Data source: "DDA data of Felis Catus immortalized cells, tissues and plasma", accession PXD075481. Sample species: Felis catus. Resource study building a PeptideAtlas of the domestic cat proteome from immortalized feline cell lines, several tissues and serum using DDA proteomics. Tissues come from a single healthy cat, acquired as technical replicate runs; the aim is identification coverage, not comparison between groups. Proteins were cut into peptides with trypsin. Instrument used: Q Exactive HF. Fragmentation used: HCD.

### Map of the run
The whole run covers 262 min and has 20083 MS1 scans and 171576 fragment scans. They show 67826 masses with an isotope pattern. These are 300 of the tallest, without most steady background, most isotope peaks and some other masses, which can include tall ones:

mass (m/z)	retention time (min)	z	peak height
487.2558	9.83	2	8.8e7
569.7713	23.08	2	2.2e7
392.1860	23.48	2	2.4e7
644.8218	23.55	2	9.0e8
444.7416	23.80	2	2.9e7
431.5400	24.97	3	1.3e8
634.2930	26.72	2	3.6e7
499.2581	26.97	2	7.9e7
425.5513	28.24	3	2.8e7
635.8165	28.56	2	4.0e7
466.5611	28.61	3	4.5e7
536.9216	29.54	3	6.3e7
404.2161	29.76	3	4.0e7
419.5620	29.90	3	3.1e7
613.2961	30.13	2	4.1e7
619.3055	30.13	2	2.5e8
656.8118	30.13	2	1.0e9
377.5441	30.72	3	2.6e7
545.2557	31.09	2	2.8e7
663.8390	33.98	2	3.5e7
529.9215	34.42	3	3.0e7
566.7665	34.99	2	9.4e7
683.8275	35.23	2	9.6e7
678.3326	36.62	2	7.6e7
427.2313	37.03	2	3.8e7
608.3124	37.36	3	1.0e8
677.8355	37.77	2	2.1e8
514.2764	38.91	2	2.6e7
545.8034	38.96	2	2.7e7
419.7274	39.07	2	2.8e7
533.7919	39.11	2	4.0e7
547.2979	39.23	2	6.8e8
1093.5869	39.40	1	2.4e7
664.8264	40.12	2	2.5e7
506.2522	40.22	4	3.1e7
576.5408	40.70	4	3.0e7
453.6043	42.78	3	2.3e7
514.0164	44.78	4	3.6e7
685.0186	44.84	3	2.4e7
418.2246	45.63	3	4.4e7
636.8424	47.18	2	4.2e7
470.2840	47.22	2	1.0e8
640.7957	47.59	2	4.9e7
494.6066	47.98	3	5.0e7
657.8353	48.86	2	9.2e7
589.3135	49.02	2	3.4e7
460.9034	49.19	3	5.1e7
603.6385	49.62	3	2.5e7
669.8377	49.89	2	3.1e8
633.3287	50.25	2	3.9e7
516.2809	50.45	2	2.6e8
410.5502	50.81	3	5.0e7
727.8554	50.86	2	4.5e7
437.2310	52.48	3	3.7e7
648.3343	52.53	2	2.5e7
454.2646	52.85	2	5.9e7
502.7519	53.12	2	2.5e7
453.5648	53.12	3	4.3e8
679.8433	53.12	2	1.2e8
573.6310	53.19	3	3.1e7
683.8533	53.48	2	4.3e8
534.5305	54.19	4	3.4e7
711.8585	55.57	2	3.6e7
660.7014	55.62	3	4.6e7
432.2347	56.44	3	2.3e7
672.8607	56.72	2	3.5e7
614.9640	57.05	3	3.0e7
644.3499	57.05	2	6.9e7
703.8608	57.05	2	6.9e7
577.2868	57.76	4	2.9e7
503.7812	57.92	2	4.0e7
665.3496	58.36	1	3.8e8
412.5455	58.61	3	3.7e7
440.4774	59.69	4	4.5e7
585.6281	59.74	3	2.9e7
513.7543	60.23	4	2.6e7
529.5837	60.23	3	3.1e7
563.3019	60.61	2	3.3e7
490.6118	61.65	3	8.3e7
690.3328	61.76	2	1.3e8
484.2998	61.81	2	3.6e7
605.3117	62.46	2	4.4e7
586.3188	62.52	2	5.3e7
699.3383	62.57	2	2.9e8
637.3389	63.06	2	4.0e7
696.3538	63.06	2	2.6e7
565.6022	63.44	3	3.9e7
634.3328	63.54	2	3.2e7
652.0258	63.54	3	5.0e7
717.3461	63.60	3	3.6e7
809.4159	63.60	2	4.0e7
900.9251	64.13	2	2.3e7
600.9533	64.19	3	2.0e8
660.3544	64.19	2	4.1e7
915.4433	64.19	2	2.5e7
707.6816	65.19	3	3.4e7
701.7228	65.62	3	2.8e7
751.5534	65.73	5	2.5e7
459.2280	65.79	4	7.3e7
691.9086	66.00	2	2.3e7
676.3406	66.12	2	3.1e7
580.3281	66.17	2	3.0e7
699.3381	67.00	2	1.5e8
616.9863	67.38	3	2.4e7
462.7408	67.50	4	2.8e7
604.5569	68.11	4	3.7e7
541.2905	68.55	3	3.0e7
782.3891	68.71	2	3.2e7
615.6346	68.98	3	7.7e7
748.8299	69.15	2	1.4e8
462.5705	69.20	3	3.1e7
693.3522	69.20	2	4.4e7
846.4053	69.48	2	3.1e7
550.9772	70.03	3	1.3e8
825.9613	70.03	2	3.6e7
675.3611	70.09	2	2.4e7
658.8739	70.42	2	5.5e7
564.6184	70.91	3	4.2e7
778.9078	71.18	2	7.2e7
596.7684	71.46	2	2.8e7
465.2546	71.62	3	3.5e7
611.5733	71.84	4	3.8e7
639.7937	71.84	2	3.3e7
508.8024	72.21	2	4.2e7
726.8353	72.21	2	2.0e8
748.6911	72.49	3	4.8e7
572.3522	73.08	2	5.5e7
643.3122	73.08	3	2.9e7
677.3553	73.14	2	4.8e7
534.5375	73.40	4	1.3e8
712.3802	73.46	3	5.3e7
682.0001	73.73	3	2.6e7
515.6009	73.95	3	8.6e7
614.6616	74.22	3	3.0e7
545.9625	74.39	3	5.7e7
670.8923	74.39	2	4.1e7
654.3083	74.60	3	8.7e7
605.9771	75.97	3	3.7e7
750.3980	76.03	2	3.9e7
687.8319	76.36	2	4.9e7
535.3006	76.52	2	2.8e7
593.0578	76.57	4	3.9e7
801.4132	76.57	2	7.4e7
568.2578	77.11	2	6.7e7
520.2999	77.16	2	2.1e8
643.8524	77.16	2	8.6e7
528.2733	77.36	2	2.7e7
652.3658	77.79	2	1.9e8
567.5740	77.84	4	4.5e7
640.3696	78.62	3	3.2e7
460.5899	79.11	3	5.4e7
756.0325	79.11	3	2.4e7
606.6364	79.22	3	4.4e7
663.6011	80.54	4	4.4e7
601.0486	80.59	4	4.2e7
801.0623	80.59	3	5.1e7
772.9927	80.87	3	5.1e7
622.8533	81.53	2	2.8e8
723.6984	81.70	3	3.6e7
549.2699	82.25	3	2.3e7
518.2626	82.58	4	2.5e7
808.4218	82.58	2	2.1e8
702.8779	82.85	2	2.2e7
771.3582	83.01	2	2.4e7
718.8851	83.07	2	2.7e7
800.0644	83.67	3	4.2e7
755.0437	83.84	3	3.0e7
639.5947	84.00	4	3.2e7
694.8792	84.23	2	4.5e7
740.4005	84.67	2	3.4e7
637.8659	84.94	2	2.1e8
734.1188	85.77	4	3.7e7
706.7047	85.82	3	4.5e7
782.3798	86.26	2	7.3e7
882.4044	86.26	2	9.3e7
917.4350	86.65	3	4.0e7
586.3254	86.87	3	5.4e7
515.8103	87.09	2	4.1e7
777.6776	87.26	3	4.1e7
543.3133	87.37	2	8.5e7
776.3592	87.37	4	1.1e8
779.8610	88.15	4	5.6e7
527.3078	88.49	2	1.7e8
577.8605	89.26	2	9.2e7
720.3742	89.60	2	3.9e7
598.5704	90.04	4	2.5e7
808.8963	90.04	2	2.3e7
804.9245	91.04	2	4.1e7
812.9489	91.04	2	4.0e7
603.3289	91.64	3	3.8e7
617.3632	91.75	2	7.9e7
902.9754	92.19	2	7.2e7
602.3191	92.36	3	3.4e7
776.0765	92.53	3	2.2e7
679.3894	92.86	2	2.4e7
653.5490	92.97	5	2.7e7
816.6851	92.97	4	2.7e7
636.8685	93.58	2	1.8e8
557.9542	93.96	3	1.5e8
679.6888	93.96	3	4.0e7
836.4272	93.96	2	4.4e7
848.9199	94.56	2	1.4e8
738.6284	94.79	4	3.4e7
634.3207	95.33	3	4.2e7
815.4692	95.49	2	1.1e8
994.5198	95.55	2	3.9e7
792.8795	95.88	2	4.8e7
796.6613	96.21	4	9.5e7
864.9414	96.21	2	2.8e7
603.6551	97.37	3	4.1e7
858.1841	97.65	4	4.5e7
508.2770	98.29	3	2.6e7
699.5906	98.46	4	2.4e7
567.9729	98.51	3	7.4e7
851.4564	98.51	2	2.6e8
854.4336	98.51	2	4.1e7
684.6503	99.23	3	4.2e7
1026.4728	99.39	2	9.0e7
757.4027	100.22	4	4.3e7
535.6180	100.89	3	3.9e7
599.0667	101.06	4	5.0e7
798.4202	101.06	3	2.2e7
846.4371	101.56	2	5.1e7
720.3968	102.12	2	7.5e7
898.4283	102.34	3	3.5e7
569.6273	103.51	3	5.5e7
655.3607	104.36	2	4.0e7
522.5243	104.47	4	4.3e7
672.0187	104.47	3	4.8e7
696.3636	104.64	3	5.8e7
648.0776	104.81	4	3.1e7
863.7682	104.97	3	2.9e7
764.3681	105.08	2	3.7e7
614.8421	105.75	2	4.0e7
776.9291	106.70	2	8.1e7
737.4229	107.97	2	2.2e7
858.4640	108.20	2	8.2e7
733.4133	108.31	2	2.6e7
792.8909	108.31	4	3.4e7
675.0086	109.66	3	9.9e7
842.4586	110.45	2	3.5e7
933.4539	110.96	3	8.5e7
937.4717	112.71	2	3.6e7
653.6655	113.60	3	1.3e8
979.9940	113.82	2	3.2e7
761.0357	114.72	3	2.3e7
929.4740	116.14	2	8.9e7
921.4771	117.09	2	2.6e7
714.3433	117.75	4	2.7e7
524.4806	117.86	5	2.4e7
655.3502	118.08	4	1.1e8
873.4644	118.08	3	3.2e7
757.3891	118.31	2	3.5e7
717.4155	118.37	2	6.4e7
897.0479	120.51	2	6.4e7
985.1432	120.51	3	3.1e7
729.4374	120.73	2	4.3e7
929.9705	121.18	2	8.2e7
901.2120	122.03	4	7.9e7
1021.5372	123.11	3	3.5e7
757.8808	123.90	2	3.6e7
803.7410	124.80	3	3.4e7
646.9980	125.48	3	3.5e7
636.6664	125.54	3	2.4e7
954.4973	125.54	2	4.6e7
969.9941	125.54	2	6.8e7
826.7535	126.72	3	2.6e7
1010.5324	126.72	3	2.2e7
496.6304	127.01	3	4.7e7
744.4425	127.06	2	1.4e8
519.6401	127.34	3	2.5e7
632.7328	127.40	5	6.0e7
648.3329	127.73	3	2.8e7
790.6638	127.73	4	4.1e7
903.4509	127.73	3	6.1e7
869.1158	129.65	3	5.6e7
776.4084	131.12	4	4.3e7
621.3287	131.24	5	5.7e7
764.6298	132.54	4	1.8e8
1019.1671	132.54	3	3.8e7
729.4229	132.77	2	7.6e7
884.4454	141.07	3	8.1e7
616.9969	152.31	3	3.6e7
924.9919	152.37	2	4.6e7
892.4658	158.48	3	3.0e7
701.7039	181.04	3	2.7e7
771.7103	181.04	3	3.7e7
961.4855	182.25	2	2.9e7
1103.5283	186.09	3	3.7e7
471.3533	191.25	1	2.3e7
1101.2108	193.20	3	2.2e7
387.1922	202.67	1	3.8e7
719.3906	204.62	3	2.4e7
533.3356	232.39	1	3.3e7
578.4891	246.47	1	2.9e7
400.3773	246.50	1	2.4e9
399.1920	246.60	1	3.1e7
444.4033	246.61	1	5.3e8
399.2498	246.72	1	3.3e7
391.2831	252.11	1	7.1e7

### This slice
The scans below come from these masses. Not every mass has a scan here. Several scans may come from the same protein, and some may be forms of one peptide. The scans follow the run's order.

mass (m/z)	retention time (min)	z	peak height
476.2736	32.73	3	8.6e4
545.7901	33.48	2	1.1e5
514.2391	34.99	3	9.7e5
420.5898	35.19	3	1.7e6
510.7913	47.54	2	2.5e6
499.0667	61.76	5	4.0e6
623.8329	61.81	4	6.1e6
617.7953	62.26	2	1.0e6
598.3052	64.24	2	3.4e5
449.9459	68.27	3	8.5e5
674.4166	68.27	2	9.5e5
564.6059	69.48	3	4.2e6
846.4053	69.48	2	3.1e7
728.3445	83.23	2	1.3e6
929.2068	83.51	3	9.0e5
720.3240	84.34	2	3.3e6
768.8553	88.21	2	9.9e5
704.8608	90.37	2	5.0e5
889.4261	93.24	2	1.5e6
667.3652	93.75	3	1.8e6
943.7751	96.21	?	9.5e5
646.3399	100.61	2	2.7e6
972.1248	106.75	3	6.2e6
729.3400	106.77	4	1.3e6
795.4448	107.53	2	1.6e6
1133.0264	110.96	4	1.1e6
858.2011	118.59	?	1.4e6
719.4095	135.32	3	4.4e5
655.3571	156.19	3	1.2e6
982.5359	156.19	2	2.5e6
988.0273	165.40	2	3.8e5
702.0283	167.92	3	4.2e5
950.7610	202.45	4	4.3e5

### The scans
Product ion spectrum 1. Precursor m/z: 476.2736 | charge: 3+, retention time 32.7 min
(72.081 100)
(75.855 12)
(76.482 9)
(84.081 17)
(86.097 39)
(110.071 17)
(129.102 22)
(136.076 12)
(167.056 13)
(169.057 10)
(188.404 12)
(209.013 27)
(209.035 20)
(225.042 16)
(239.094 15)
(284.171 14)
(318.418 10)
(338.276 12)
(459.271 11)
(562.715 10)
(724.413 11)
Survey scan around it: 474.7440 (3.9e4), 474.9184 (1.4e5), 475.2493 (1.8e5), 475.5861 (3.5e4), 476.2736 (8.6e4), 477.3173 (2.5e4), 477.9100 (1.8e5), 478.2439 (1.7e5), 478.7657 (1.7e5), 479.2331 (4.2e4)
Proposed sequence: KYAFLIRHNHK, probability 60% or anything else, probability 40%
Labelled peaks: [(84.081, "Imm-K-NH3"), (86.097, "Imm-L/I"), (110.071, "Imm-H"), (129.102, "y1-H2O"), (136.076, "Imm-Y"), (284.171, "y2"), (459.271, "y7^2")]

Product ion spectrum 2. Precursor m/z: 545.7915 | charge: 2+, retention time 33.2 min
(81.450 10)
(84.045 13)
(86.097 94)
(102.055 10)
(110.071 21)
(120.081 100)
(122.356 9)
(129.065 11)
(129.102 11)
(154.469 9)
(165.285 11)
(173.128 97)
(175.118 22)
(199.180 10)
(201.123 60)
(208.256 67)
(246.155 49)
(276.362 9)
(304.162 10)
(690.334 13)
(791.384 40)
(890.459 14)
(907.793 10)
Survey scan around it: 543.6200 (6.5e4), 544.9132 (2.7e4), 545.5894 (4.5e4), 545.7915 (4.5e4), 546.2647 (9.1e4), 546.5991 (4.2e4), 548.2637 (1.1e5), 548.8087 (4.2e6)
Proposed sequence: SLVTVETDAR, probability 99%
Labelled peaks: [(84.045, "Imm-E-H2O"), (86.097, "Imm-L/I"), (102.055, "Imm-E"), (173.128, "a2"), (175.118, "y1"), (201.123, "b2"), (246.155, "y2"), (690.334, "y6"), (791.384, "y7"), (890.459, "y8")]

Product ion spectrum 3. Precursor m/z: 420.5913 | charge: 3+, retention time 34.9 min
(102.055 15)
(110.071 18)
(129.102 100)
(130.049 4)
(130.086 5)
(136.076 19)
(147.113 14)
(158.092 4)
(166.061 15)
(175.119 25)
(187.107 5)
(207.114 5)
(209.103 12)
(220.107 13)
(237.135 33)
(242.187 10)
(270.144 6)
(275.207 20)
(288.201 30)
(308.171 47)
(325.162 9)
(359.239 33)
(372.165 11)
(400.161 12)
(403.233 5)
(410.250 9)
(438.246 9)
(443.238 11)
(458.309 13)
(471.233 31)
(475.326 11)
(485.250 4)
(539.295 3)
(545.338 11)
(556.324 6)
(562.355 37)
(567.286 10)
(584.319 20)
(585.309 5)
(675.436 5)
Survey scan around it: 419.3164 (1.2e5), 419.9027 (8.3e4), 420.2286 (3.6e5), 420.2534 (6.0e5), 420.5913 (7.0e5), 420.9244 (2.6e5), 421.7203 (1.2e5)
Proposed sequence: unknown

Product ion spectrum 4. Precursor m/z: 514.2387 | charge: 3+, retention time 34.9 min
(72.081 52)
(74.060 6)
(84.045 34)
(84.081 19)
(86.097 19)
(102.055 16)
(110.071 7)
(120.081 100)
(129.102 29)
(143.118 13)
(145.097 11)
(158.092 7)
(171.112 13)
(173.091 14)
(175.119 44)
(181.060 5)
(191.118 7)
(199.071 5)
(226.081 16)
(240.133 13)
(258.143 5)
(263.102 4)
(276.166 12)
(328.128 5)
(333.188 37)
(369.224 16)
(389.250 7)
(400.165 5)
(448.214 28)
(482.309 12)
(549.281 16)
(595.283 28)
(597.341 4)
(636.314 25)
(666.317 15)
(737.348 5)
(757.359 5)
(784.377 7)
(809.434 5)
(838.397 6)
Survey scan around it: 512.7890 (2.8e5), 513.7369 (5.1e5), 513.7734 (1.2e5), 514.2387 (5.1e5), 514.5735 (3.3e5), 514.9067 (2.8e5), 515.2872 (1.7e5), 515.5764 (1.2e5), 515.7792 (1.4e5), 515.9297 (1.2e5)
Proposed sequence: EKEC(cam)GVTAAFDASR, probability 99%
Labelled peaks: [(72.081, "Imm-V"), (74.060, "Imm-T"), (84.045, "Imm-E-H2O"), (84.081, "Imm-K-NH3"), (102.055, "a1"), (120.081, "Imm-F"), (145.097, "TA-CO internal"), (158.092, "y1-NH3"), (173.091, "TA internal"), (175.119, "y1"), (240.133, "b2-H2O"), (258.143, "b2"), (263.102, "FD internal"), (333.188, "y3"), (448.214, "y4"), (595.283, "y5"), (666.317, "y6"), (737.348, "y7"), (838.397, "y8")]

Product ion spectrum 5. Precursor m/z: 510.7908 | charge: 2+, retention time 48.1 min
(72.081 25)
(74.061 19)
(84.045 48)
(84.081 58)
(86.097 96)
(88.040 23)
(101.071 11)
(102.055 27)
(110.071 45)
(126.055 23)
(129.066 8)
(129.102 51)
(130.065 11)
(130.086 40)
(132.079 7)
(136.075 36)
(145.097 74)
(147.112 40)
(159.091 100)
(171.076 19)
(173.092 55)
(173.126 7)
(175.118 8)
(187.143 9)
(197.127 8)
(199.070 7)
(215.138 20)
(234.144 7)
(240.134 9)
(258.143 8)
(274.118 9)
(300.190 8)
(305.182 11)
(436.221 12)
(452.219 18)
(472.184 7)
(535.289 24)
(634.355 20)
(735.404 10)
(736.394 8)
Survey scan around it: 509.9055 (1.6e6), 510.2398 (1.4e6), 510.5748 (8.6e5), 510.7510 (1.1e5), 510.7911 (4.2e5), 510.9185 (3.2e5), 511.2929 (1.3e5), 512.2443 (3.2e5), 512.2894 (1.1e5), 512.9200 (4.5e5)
Proposed sequence: TALTVVMASK, probability 99%
Labelled peaks: [(72.081, "Imm-V"), (74.061, "a1"), (84.081, "Imm-K-NH3"), (86.097, "Imm-L/I"), (129.102, "y1-H2O"), (130.086, "y1-NH3"), (145.097, "a2"), (147.112, "y1"), (173.092, "b2"), (187.143, "LT-CO internal"), (197.127, "LT-H2O internal"), (215.138, "LT internal"), (234.144, "y2"), (300.190, "TVV internal"), (305.182, "y3"), (436.221, "y4"), (535.289, "y5"), (634.355, "y6"), (735.404, "y7")]

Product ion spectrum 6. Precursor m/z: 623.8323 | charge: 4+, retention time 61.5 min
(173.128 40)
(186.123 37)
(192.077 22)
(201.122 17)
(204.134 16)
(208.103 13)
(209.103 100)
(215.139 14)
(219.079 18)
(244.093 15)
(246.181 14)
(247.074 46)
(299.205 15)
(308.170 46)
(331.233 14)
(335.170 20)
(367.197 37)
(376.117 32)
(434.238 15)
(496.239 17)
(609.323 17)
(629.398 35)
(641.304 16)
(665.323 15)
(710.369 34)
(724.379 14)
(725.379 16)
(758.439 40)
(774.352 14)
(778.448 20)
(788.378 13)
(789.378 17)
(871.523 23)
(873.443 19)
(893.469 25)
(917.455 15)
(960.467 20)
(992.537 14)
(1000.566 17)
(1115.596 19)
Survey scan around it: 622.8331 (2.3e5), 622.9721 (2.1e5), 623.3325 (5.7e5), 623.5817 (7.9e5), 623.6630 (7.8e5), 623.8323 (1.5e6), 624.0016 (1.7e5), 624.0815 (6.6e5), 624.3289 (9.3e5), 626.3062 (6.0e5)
Proposed sequence: AHVGKPAPDFHATAVVDGAFKEVK with an M+1 precursor, probability 90%
Labelled peaks: [(209.103, "b2"), (244.093, "DGA internal"), (246.181, "y2"), (308.170, "b3"), (778.448, "y7"), (893.469, "y8"), (992.537, "y9")]

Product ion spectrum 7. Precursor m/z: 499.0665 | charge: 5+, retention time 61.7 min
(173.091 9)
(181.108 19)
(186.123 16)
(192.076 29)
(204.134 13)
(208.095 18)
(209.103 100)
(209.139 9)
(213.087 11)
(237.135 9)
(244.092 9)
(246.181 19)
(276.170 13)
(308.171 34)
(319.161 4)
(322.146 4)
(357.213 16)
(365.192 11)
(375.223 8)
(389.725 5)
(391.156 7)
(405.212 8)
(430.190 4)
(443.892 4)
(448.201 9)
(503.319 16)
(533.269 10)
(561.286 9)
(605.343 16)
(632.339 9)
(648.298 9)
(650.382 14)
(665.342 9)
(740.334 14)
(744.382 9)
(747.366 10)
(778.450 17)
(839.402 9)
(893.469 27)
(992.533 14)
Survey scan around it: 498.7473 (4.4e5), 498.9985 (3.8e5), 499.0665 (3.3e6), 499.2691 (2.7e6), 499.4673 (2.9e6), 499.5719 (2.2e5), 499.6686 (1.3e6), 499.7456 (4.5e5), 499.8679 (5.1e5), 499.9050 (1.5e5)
Proposed sequence: AHVGKPAPDFHATAVVDGAFKEVK, probability 99%
Labelled peaks: [(173.091, "AT internal"), (181.108, "a2"), (186.123, "GK internal"), (209.103, "b2"), (209.139, "HV-CO internal"), (213.087, "PD internal"), (237.135, "HV internal"), (244.092, "DGA internal"), (246.181, "y2"), (276.170, "FK internal"), (308.171, "b3"), (357.213, "y3-H2O"), (365.192, "b4"), (375.223, "y3"), (389.725, "y7^2"), (405.212, "FKE internal"), (443.892, "b13^3"), (503.319, "y4"), (632.339, "y12^2"), (650.382, "y5"), (665.342, "b13^2"), (778.450, "y7"), (893.469, "y8"), (992.533, "y9")]

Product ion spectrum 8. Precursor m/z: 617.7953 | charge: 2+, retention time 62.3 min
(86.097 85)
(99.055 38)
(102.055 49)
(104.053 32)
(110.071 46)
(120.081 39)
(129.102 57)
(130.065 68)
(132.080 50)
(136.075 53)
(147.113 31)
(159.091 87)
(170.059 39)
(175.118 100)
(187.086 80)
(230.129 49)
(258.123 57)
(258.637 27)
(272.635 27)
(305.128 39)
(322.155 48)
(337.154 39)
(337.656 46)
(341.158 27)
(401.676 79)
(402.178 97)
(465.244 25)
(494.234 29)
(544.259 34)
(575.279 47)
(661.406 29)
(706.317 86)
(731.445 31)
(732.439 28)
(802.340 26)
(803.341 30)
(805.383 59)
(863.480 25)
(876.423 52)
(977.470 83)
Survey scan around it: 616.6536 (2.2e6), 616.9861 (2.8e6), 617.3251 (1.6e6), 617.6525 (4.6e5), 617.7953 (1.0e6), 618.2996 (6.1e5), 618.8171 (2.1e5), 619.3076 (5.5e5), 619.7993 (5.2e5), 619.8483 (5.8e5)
Proposed sequence: AWTAVMAEAER, probability 98%
Labelled peaks: [(102.055, "Imm-E"), (104.053, "Imm-M"), (159.091, "Imm-W"), (175.118, "y1"), (230.129, "a2"), (258.123, "b2"), (341.158, "b3-H2O"), (575.279, "y5"), (706.317, "y6"), (805.383, "y7"), (876.423, "y8"), (977.470, "y9")]

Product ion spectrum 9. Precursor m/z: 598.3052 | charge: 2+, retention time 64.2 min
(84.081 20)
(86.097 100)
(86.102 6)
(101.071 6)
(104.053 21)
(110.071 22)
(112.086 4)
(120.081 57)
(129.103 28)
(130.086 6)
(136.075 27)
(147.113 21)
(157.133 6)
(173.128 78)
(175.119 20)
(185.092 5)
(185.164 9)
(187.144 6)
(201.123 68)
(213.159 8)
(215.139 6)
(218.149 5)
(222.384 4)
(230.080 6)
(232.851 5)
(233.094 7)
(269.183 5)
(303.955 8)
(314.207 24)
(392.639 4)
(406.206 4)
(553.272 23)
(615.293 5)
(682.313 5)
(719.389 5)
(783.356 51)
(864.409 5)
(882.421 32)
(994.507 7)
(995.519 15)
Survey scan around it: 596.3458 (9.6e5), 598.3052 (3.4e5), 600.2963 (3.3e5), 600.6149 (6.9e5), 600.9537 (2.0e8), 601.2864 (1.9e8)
Proposed sequence: SLLVTEFGSSR, probability 90%
Labelled peaks: [(86.097, "Imm-L/I"), (112.086, "Imm-R-NH3"), (120.081, "Imm-F"), (173.128, "a2"), (175.119, "y1"), (185.164, "LV-CO internal"), (201.123, "b2"), (213.159, "LV internal"), (314.207, "b3"), (406.206, "y4"), (553.272, "y5"), (682.313, "y6"), (783.356, "y7"), (864.409, "y8-H2O"), (882.421, "y8"), (995.519, "y9")]

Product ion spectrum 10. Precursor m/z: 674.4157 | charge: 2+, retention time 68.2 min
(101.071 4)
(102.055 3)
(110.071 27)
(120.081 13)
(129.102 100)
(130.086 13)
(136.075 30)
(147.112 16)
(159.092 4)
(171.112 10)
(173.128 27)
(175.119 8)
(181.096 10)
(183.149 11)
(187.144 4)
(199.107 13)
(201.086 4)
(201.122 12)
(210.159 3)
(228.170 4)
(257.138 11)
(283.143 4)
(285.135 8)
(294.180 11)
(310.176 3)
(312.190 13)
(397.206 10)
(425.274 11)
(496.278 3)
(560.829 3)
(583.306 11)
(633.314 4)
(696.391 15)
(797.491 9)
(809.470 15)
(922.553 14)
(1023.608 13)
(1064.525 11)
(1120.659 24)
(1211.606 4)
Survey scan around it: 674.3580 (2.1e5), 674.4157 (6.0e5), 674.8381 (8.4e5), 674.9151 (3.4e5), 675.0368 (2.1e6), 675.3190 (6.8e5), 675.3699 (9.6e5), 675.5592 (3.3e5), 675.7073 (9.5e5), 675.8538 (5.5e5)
Proposed sequence: KVPTIILSVSYK, probability 99%
Labelled peaks: [(129.102, "y1-H2O"), (130.086, "y1-NH3"), (136.075, "Imm-Y"), (147.112, "y1"), (210.159, "b2-H2O"), (228.170, "b2"), (294.180, "PTI-H2O internal"), (310.176, "y2"), (312.190, "PTI internal"), (397.206, "y3"), (425.274, "PTII internal"), (496.278, "y4"), (560.829, "y10^2"), (583.306, "y5"), (696.391, "y6"), (809.470, "y7"), (922.553, "y8"), (1023.608, "y9"), (1120.659, "y10")]

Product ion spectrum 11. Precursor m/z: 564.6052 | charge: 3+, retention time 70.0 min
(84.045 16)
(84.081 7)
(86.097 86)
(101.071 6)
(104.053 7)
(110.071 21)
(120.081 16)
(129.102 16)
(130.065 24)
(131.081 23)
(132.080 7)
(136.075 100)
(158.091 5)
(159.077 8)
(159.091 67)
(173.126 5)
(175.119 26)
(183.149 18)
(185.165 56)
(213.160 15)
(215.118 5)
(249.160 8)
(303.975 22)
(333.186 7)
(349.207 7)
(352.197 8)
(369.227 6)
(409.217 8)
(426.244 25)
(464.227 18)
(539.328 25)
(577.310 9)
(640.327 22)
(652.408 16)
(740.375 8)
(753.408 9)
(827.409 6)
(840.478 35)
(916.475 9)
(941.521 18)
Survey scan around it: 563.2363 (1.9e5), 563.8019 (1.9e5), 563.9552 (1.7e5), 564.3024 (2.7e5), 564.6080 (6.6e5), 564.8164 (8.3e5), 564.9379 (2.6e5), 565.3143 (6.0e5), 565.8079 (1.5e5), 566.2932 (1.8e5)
Proposed sequence: SAYGGLQTSSYLMSAR, probability 90%
Labelled peaks: [(84.045, "Imm-Q-NH3"), (86.097, "Imm-L/I"), (101.071, "Imm-Q"), (104.053, "Imm-M"), (131.081, "a2"), (136.075, "Imm-Y"), (158.091, "y1-NH3"), (159.077, "b2"), (175.119, "y1"), (333.186, "y3"), (464.227, "y4"), (577.310, "y5"), (740.375, "y6"), (827.409, "y7")]

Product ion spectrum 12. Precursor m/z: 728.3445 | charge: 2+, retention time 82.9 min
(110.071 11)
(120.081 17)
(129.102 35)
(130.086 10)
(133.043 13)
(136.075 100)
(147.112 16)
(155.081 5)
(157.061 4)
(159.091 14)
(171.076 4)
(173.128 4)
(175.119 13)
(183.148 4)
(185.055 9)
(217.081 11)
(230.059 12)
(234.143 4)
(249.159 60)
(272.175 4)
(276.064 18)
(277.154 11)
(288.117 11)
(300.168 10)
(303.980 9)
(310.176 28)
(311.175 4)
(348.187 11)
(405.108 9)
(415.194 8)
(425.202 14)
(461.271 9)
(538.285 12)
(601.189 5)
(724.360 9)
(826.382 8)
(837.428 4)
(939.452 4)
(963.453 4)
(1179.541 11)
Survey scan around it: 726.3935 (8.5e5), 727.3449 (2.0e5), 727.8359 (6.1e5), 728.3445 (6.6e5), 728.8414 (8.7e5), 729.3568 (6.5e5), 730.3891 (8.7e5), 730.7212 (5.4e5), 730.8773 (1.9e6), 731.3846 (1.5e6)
Proposed sequence: YISEAMNWLNSK, probability 99%
Labelled peaks: [(129.102, "y1-H2O"), (130.086, "y1-NH3"), (136.075, "Imm-Y"), (147.112, "y1"), (159.091, "Imm-W"), (217.081, "SE internal"), (234.143, "y2"), (249.159, "a2"), (272.175, "WL-CO internal"), (277.154, "b2"), (288.117, "SEA internal"), (300.168, "WL internal"), (348.187, "y3"), (461.271, "y4"), (1179.541, "y10")]
Likely also present: C(cam)DENVLWLDYK (2+), giving b2 276.064, y2 310.176, b3 405.108, y3 425.202, y4 538.285, y5 724.360

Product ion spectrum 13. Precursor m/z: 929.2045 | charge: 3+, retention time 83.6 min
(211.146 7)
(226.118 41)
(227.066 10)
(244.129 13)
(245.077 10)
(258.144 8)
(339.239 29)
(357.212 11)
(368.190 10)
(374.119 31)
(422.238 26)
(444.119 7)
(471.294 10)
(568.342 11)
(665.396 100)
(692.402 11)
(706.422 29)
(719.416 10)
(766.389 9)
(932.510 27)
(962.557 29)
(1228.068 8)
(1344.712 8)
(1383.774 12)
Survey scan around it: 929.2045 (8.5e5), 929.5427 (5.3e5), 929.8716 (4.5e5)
Proposed sequence: GSVLLPEPLKPQAAPPVQPSLPPPVQK with an M+1 precursor, probability 85% or anything else, probability 15%
Labelled peaks: [(211.146, "LP internal"), (226.118, "b3-H2O"), (244.129, "b3"), (258.144, "y2-NH3"), (339.239, "PLK internal"), (357.212, "b4"), (368.190, "PQAA internal"), (422.238, "PPVQ internal"), (471.294, "y4"), (568.342, "y5"), (665.396, "y6"), (692.402, "y13^2"), (719.416, "y14-NH3^2"), (962.557, "y9")]

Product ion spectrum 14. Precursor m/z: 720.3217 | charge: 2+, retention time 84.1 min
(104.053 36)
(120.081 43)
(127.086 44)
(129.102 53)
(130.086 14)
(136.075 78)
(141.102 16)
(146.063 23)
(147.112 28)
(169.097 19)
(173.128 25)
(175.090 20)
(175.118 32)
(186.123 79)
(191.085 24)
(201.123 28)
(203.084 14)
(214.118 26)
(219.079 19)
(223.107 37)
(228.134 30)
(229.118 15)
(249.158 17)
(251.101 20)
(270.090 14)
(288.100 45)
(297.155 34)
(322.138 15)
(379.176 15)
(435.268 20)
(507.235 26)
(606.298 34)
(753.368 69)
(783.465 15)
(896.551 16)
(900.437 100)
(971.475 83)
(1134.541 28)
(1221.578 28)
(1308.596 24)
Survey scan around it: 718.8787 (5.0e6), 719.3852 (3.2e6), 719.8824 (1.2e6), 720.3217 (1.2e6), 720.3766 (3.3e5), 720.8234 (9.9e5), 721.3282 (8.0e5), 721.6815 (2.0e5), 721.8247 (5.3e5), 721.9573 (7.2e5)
Proposed sequence: MSSYAFFVQTCR, probability 99%
Labelled peaks: [(104.053, "Imm-M"), (120.081, "Imm-F"), (136.075, "Imm-Y"), (175.118, "y1"), (191.085, "a2"), (219.079, "b2"), (223.107, "SY-CO internal"), (228.134, "VQ internal"), (251.101, "SY internal"), (288.100, "b3-H2O"), (322.138, "SYA internal"), (379.176, "y3"), (507.235, "y4"), (606.298, "y5"), (753.368, "y6"), (900.437, "y7"), (971.475, "y8"), (1134.541, "y9"), (1221.578, "y10"), (1308.596, "y11")]

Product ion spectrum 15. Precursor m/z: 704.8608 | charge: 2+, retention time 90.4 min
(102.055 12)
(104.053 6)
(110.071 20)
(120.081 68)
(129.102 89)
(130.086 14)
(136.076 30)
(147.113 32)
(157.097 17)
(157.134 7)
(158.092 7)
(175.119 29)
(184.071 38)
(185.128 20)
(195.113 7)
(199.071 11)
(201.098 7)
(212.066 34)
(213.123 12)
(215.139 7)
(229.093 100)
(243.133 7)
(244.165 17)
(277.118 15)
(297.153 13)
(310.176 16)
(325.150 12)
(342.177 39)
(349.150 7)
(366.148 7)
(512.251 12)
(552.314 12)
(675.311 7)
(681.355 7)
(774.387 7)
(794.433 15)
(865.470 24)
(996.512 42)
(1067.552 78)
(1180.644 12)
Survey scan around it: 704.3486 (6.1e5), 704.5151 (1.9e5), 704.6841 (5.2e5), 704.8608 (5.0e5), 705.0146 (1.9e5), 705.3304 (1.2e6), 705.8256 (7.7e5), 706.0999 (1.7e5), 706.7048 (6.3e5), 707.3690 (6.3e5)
Proposed sequence: NNIAMALELTYR, probability 99%
Labelled peaks: [(102.055, "Imm-E"), (104.053, "Imm-M"), (136.076, "Imm-Y"), (157.134, "IA-CO internal"), (158.092, "y1-NH3"), (175.119, "y1"), (185.128, "IA internal"), (201.098, "a2"), (212.066, "b2-NH3"), (215.139, "LT internal"), (229.093, "b2"), (243.133, "LE internal"), (325.150, "b3-NH3"), (342.177, "b3"), (552.314, "y4"), (681.355, "y5"), (794.433, "y6"), (865.470, "y7"), (996.512, "y8"), (1067.552, "y9"), (1180.644, "y10")]

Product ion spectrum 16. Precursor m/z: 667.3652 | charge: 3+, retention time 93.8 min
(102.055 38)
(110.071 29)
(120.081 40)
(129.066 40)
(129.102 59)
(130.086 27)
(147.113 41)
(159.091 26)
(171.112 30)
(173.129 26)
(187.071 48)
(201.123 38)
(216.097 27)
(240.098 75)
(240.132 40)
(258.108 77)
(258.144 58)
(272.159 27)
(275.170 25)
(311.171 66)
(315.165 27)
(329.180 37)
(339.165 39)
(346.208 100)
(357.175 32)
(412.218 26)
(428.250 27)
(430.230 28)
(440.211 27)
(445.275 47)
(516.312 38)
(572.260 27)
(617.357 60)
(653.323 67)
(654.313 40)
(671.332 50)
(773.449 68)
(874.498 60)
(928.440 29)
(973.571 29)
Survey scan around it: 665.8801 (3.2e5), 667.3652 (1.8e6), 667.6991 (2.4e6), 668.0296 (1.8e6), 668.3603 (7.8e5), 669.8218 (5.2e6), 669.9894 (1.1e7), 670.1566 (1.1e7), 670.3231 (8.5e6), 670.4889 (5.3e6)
Proposed sequence: EQVTNVGEAVVTGVTAVAQK, probability 99%
Labelled peaks: [(102.055, "a1"), (129.102, "y1-H2O"), (130.086, "y1-NH3"), (147.113, "y1"), (171.112, "AV internal"), (173.129, "VT-CO internal"), (187.071, "GE internal"), (201.123, "VT internal"), (216.097, "TN internal"), (240.098, "b2-H2O"), (258.108, "b2"), (258.144, "y2-NH3"), (272.159, "VTA internal"), (275.170, "y2"), (315.165, "VTN internal"), (329.180, "a3"), (339.165, "b3-H2O"), (346.208, "y3"), (357.175, "b3"), (428.250, "y4-NH3"), (440.211, "b4-H2O"), (445.275, "y4"), (516.312, "y5"), (572.260, "b5"), (617.357, "y6"), (653.323, "b6-H2O"), (654.313, "b6-NH3"), (671.332, "b6"), (773.449, "y8"), (874.498, "y9"), (928.440, "b9"), (973.571, "y10")]

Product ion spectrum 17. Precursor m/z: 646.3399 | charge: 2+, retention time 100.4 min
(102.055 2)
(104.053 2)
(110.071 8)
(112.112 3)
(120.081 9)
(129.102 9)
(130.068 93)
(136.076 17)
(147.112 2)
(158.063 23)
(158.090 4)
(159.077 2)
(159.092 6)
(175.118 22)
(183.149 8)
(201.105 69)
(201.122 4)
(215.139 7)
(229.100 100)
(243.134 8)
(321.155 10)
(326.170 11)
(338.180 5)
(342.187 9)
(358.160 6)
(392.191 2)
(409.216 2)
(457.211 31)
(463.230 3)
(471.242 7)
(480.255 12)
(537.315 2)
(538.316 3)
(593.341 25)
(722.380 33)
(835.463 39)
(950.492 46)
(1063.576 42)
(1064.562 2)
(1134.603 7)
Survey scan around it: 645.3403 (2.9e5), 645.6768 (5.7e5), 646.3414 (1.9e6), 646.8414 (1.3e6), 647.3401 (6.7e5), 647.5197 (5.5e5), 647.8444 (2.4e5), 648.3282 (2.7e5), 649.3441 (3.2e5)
Proposed sequence: (+26)-MALDIEIAAYR, probability 90%
Labelled peaks: [(102.055, "Imm-E"), (104.053, "Imm-M"), (130.068, "a1"), (136.076, "Imm-Y"), (158.063, "b1"), (158.090, "y1-NH3"), (175.118, "y1"), (201.105, "a2"), (215.139, "IE-CO internal"), (229.100, "b2"), (243.134, "IE internal"), (321.155, "y2-NH3"), (338.180, "y2"), (342.187, "b3"), (358.160, "DIE internal"), (392.191, "y3-NH3"), (409.216, "y3"), (457.211, "b4"), (463.230, "y4-NH3"), (471.242, "LDIE internal"), (480.255, "y4"), (593.341, "y5"), (722.380, "y6"), (835.463, "y7"), (950.492, "y8"), (1063.576, "y9"), (1134.603, "y10")]

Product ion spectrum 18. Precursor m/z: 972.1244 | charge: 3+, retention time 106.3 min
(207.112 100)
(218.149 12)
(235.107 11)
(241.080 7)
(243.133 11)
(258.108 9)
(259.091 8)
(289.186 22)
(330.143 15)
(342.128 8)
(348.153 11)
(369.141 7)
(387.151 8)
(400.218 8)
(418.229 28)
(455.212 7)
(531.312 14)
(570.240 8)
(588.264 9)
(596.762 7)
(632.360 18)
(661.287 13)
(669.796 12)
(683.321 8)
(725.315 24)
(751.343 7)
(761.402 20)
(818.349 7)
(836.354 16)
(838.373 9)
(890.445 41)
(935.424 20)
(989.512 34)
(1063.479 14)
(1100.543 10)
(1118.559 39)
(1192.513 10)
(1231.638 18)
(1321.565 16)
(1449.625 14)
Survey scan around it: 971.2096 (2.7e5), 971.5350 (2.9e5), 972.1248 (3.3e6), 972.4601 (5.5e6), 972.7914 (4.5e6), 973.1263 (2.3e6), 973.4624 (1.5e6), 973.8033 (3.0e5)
Proposed sequence: SFPSYYTSHVQEEQIEVEETIEAAK, probability 90%
Labelled peaks: [(207.112, "a2"), (218.149, "y2"), (235.107, "b2"), (241.080, "EE-H2O internal"), (243.133, "IE internal"), (258.108, "QE internal"), (259.091, "EE internal"), (289.186, "y3"), (330.143, "PSY-H2O internal"), (348.153, "PSY internal"), (369.141, "QEE-H2O internal"), (387.151, "QEE internal"), (400.218, "y4-H2O"), (418.229, "y4"), (531.312, "y5"), (632.360, "y6"), (761.402, "y7"), (890.445, "y8"), (989.512, "y9"), (1100.543, "y10-H2O"), (1118.559, "y10"), (1231.638, "y11")]

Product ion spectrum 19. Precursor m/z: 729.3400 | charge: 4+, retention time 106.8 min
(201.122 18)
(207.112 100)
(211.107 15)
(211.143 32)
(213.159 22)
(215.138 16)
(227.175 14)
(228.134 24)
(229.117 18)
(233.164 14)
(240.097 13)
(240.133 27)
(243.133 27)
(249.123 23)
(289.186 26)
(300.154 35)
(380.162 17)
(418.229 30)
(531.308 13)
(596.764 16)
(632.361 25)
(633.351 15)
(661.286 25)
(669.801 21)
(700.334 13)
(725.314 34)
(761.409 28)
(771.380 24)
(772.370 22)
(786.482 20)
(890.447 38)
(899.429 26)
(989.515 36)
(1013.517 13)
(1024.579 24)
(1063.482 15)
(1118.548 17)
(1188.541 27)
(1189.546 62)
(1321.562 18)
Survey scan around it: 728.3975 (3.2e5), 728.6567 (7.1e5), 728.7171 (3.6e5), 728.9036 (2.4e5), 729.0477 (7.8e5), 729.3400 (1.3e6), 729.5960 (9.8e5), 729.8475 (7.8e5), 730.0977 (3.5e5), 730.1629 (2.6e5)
Same neutral mass as scan 18, in a different charge state. Recurring here: that scan's y3, y4, y5, y6, y7, y8, y9 and y10.
Proposed sequence: SFPSYYTSHVQEEQIEVEETIEAAK, probability 90%
Labelled peaks: [(201.122, "y2-NH3"), (207.112, "a2"), (289.186, "y3"), (418.229, "y4"), (531.308, "y5"), (632.361, "y6"), (761.409, "y7"), (890.447, "y8"), (989.515, "y9"), (1118.548, "y10")]

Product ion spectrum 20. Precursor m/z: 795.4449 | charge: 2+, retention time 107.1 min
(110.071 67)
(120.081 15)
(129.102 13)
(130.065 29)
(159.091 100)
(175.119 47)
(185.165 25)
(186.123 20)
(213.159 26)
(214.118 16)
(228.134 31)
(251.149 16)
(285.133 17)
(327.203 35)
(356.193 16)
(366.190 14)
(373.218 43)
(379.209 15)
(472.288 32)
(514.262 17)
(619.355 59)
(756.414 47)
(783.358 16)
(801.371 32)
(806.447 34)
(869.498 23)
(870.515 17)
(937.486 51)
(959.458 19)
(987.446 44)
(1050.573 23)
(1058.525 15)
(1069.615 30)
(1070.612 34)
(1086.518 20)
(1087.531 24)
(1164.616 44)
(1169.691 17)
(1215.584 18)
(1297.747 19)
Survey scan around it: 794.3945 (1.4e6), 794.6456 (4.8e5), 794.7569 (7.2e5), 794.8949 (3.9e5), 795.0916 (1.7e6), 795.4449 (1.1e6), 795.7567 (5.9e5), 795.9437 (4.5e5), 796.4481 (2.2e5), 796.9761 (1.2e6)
Proposed sequence: VLNVNLMGTFNVIR, probability 99%
Labelled peaks: [(120.081, "Imm-F"), (175.119, "y1"), (185.165, "a2"), (213.159, "b2"), (327.203, "b3"), (806.447, "y7"), (937.486, "y8"), (1050.573, "y9"), (1164.616, "y10")]
Likely also present: LREDEGTWVQVSLLHFVPTR (3+), giving y3 373.218, y4 472.288, b4 514.262, y5 619.355, y6 756.414, b7 801.371, y7 869.498, b8 987.446, y9 1069.615, b9 1086.518

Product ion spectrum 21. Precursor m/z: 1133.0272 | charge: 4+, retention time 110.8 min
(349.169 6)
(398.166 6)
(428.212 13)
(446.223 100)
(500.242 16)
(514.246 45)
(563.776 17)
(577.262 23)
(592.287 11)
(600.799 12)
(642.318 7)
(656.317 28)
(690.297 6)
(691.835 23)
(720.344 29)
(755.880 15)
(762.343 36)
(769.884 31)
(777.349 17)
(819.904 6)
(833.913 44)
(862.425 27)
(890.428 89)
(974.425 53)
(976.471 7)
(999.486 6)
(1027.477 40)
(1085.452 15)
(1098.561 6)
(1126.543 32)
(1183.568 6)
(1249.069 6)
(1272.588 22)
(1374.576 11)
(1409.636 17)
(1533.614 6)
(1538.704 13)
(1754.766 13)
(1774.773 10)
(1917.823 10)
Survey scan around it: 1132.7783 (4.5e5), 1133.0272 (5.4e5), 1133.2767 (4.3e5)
Proposed sequence: no confident match

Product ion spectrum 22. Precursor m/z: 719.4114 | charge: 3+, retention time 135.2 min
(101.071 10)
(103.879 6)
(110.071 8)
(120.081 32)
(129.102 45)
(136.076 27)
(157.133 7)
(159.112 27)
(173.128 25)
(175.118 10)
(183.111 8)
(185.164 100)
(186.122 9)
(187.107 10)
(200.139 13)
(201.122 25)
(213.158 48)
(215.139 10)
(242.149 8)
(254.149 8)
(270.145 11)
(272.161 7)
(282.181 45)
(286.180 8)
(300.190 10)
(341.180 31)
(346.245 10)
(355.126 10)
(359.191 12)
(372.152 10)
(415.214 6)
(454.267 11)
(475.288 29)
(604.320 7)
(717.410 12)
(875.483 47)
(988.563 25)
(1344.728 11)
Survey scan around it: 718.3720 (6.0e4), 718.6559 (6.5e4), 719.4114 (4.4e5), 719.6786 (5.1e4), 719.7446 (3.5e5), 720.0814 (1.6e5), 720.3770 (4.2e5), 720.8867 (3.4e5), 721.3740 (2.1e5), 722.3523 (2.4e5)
Proposed sequence: VLSVTAIQENLISALEEAKK, probability 90%
Labelled peaks: [(101.071, "Imm-Q"), (129.102, "y1-H2O"), (159.112, "SV-CO internal"), (173.128, "LS-CO internal"), (183.111, "LS-H2O internal"), (185.164, "a2"), (187.107, "SV internal"), (200.139, "AK internal"), (201.122, "LS internal"), (213.158, "b2"), (242.149, "IQ internal"), (254.149, "VTA-H2O internal"), (272.161, "VTA internal"), (282.181, "b3-H2O"), (300.190, "b3"), (346.245, "y3"), (359.191, "SVTA internal"), (372.152, "QEN internal"), (475.288, "y4"), (604.320, "y5"), (717.410, "y6"), (875.483, "y8"), (988.563, "y9"), (1344.728, "y12")]

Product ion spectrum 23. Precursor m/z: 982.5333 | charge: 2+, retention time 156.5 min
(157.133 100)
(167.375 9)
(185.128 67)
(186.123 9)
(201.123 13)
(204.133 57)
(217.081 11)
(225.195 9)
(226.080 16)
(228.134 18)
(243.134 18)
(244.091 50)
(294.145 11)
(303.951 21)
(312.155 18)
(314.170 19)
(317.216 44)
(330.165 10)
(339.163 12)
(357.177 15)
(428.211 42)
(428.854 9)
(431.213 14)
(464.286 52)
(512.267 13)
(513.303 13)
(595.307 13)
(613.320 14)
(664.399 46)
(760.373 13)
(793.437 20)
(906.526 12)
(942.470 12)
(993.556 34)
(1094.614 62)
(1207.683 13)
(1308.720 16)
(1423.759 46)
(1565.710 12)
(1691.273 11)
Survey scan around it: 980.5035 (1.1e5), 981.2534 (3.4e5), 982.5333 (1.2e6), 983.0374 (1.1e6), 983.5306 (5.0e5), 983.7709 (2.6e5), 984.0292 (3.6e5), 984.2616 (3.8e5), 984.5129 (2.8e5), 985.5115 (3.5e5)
Proposed sequence: AIENIDTLTSLESLFLGK, probability 99%
Labelled peaks: [(157.133, "a2"), (185.128, "b2"), (186.123, "y2-H2O"), (201.123, "SL internal"), (204.133, "y2"), (217.081, "DT internal"), (226.080, "EN-H2O internal"), (228.134, "NI internal"), (243.134, "IE internal"), (244.091, "EN internal"), (312.155, "IDT-H2O internal"), (314.170, "b3"), (317.216, "y3"), (330.165, "IDT internal"), (339.163, "IEN-H2O internal"), (357.177, "IEN internal"), (428.211, "b4"), (431.213, "DTLT internal"), (464.286, "y4"), (664.399, "y6"), (793.437, "y7"), (906.526, "y8"), (993.556, "y9"), (1094.614, "y10"), (1207.683, "y11"), (1308.720, "y12"), (1423.759, "y13")]

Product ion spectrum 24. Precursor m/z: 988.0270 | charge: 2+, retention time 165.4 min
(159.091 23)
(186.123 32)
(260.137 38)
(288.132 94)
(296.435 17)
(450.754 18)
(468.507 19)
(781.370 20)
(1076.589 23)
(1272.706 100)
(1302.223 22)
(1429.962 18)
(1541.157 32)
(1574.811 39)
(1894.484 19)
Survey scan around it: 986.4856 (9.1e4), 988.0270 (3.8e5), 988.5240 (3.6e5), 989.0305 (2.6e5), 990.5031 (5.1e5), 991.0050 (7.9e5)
Proposed sequence: TWITNSPVADLFVVWAR, probability 90%
Labelled peaks: [(159.091, "Imm-W"), (260.137, "a2"), (288.132, "b2"), (1076.589, "y9"), (1272.706, "y11"), (1574.811, "y14")]

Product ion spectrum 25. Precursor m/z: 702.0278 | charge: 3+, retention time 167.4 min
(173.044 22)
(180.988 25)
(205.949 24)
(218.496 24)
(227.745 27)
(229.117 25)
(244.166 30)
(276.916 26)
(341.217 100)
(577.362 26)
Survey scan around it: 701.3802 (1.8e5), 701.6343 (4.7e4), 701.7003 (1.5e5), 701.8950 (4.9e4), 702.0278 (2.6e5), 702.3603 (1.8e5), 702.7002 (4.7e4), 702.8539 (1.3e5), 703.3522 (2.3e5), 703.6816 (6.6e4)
Proposed sequence: WRDRTANSIFLTWDPPK with an M+1 precursor, probability 45% or WRDRTAN(deam)SIFLTWDPPK, probability 15% or anything else, probability 40%
The extra dalton could be deamidation or an isotope peak.
Labelled peaks (first sequence): [(244.166, "y2"), (341.217, "y3")]

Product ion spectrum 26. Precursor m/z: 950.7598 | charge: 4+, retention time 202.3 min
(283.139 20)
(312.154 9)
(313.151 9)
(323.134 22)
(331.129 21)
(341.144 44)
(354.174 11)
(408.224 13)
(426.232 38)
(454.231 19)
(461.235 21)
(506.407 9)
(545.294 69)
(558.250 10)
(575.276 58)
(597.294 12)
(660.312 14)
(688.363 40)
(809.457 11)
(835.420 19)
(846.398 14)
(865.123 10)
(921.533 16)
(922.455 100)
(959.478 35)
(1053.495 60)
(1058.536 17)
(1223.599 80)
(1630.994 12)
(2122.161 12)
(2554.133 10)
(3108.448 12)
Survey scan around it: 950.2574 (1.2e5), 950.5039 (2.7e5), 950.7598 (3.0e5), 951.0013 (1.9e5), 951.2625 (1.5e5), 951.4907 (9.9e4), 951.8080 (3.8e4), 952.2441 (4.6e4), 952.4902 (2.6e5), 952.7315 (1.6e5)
Proposed sequence: ENPLPGQASGVLVLDRPLLIETYVGLMSFINNEAK with an M+2 precursor, probability 85% or anything else, probability 15%
Labelled peaks: [(283.139, "PGQ internal"), (313.151, "a3"), (323.134, "b3-H2O"), (341.144, "b3"), (354.174, "PGQA internal"), (426.232, "a4"), (454.231, "b4"), (461.235, "y4"), (558.250, "y5-NH3"), (575.276, "y5"), (688.363, "y6"), (835.420, "y7"), (922.455, "y8"), (1053.495, "y9"), (1223.599, "y11")]

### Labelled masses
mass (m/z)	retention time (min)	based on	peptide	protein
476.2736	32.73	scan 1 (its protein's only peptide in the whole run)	KYAFLIRHNHK (uncertain)	PCED1B, if the peptide is right (rests on one peptide)
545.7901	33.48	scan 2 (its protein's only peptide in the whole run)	SLVTVETDAR	Prealbumin-like fold domain-containing protein (A0ABI7XG29) (rests on one peptide)
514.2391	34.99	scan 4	EKEC(cam)GVTAAFDASR	NUMBL
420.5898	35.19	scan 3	unlabelled	-
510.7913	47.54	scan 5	TALTVVMASK	GART
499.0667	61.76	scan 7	AHVGKPAPDFHATAVVDGAFKEVK	PRDX2
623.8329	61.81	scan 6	AHVGKPAPDFHATAVVDGAFKEVK with an M+1 precursor	PRDX2
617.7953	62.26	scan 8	AWTAVMAEAER	PACSIN2
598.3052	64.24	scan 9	SLLVTEFGSSR	IMPA1
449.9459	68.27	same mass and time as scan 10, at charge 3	KVPTIILSVSYK	ANKS1B
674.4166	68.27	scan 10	KVPTIILSVSYK	ANKS1B
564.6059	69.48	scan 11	SAYGGLQTSSYLMSAR	NEFL
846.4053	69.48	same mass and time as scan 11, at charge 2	SAYGGLQTSSYLMSAR	NEFL
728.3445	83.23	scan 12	YISEAMNWLNSK	HSPA4L
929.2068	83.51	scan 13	GSVLLPEPLKPQAAPPVQPSLPPPVQK with an M+1 precursor	SYNJ1
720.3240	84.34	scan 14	MSSYAFFVQTCR	HMGB1
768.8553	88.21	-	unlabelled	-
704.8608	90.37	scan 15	NNIAMALELTYR	ATP5PB
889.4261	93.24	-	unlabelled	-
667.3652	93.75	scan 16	EQVTNVGEAVVTGVTAVAQK	SNCA
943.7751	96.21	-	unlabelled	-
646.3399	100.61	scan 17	(+26)-MALDIEIAAYR	NEFL
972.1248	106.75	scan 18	SFPSYYTSHVQEEQIEVEETIEAAK	NEFL
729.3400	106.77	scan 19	SFPSYYTSHVQEEQIEVEETIEAAK	NEFL
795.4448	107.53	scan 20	VLNVNLMGTFNVIR	HSD17B10
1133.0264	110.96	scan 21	unlabelled	-
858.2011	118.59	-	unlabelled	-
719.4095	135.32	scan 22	VLSVTAIQENLISALEEAKK	GART
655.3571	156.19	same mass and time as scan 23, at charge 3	AIENIDTLTSLESLFLGK	PPP1R7
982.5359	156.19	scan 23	AIENIDTLTSLESLFLGK	PPP1R7
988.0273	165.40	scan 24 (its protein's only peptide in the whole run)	TWITNSPVADLFVVWAR	GCDH (rests on one peptide)
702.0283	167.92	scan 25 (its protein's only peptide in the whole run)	WRDRTANSIFLTWDPPK with an M+1 precursor (only a guess)	TTN, if the peptide is right (rests on one peptide)
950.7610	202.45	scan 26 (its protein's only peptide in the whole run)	ENPLPGQASGVLVLDRPLLIETYVGLMSFINNEAK with an M+2 precursor	Tumor protein p63 regulated 1 like (A0ABI8AM33) (rests on one peptide)

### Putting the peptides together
- Scans 5 and 22: 2 peptides of Trifunctional purine biosynthetic protein adenosine-3 (GART, A0ABI7YY15). These scans cover residues 333-342 and 386-405 of its 1009 residues.
- Scans 11, 17, 18 and 19: 3 peptides of Neurofilament light polypeptide (NEFL, A0ABI7YWN3). These scans cover residues 402-412 and 444-484 of its 564 residues.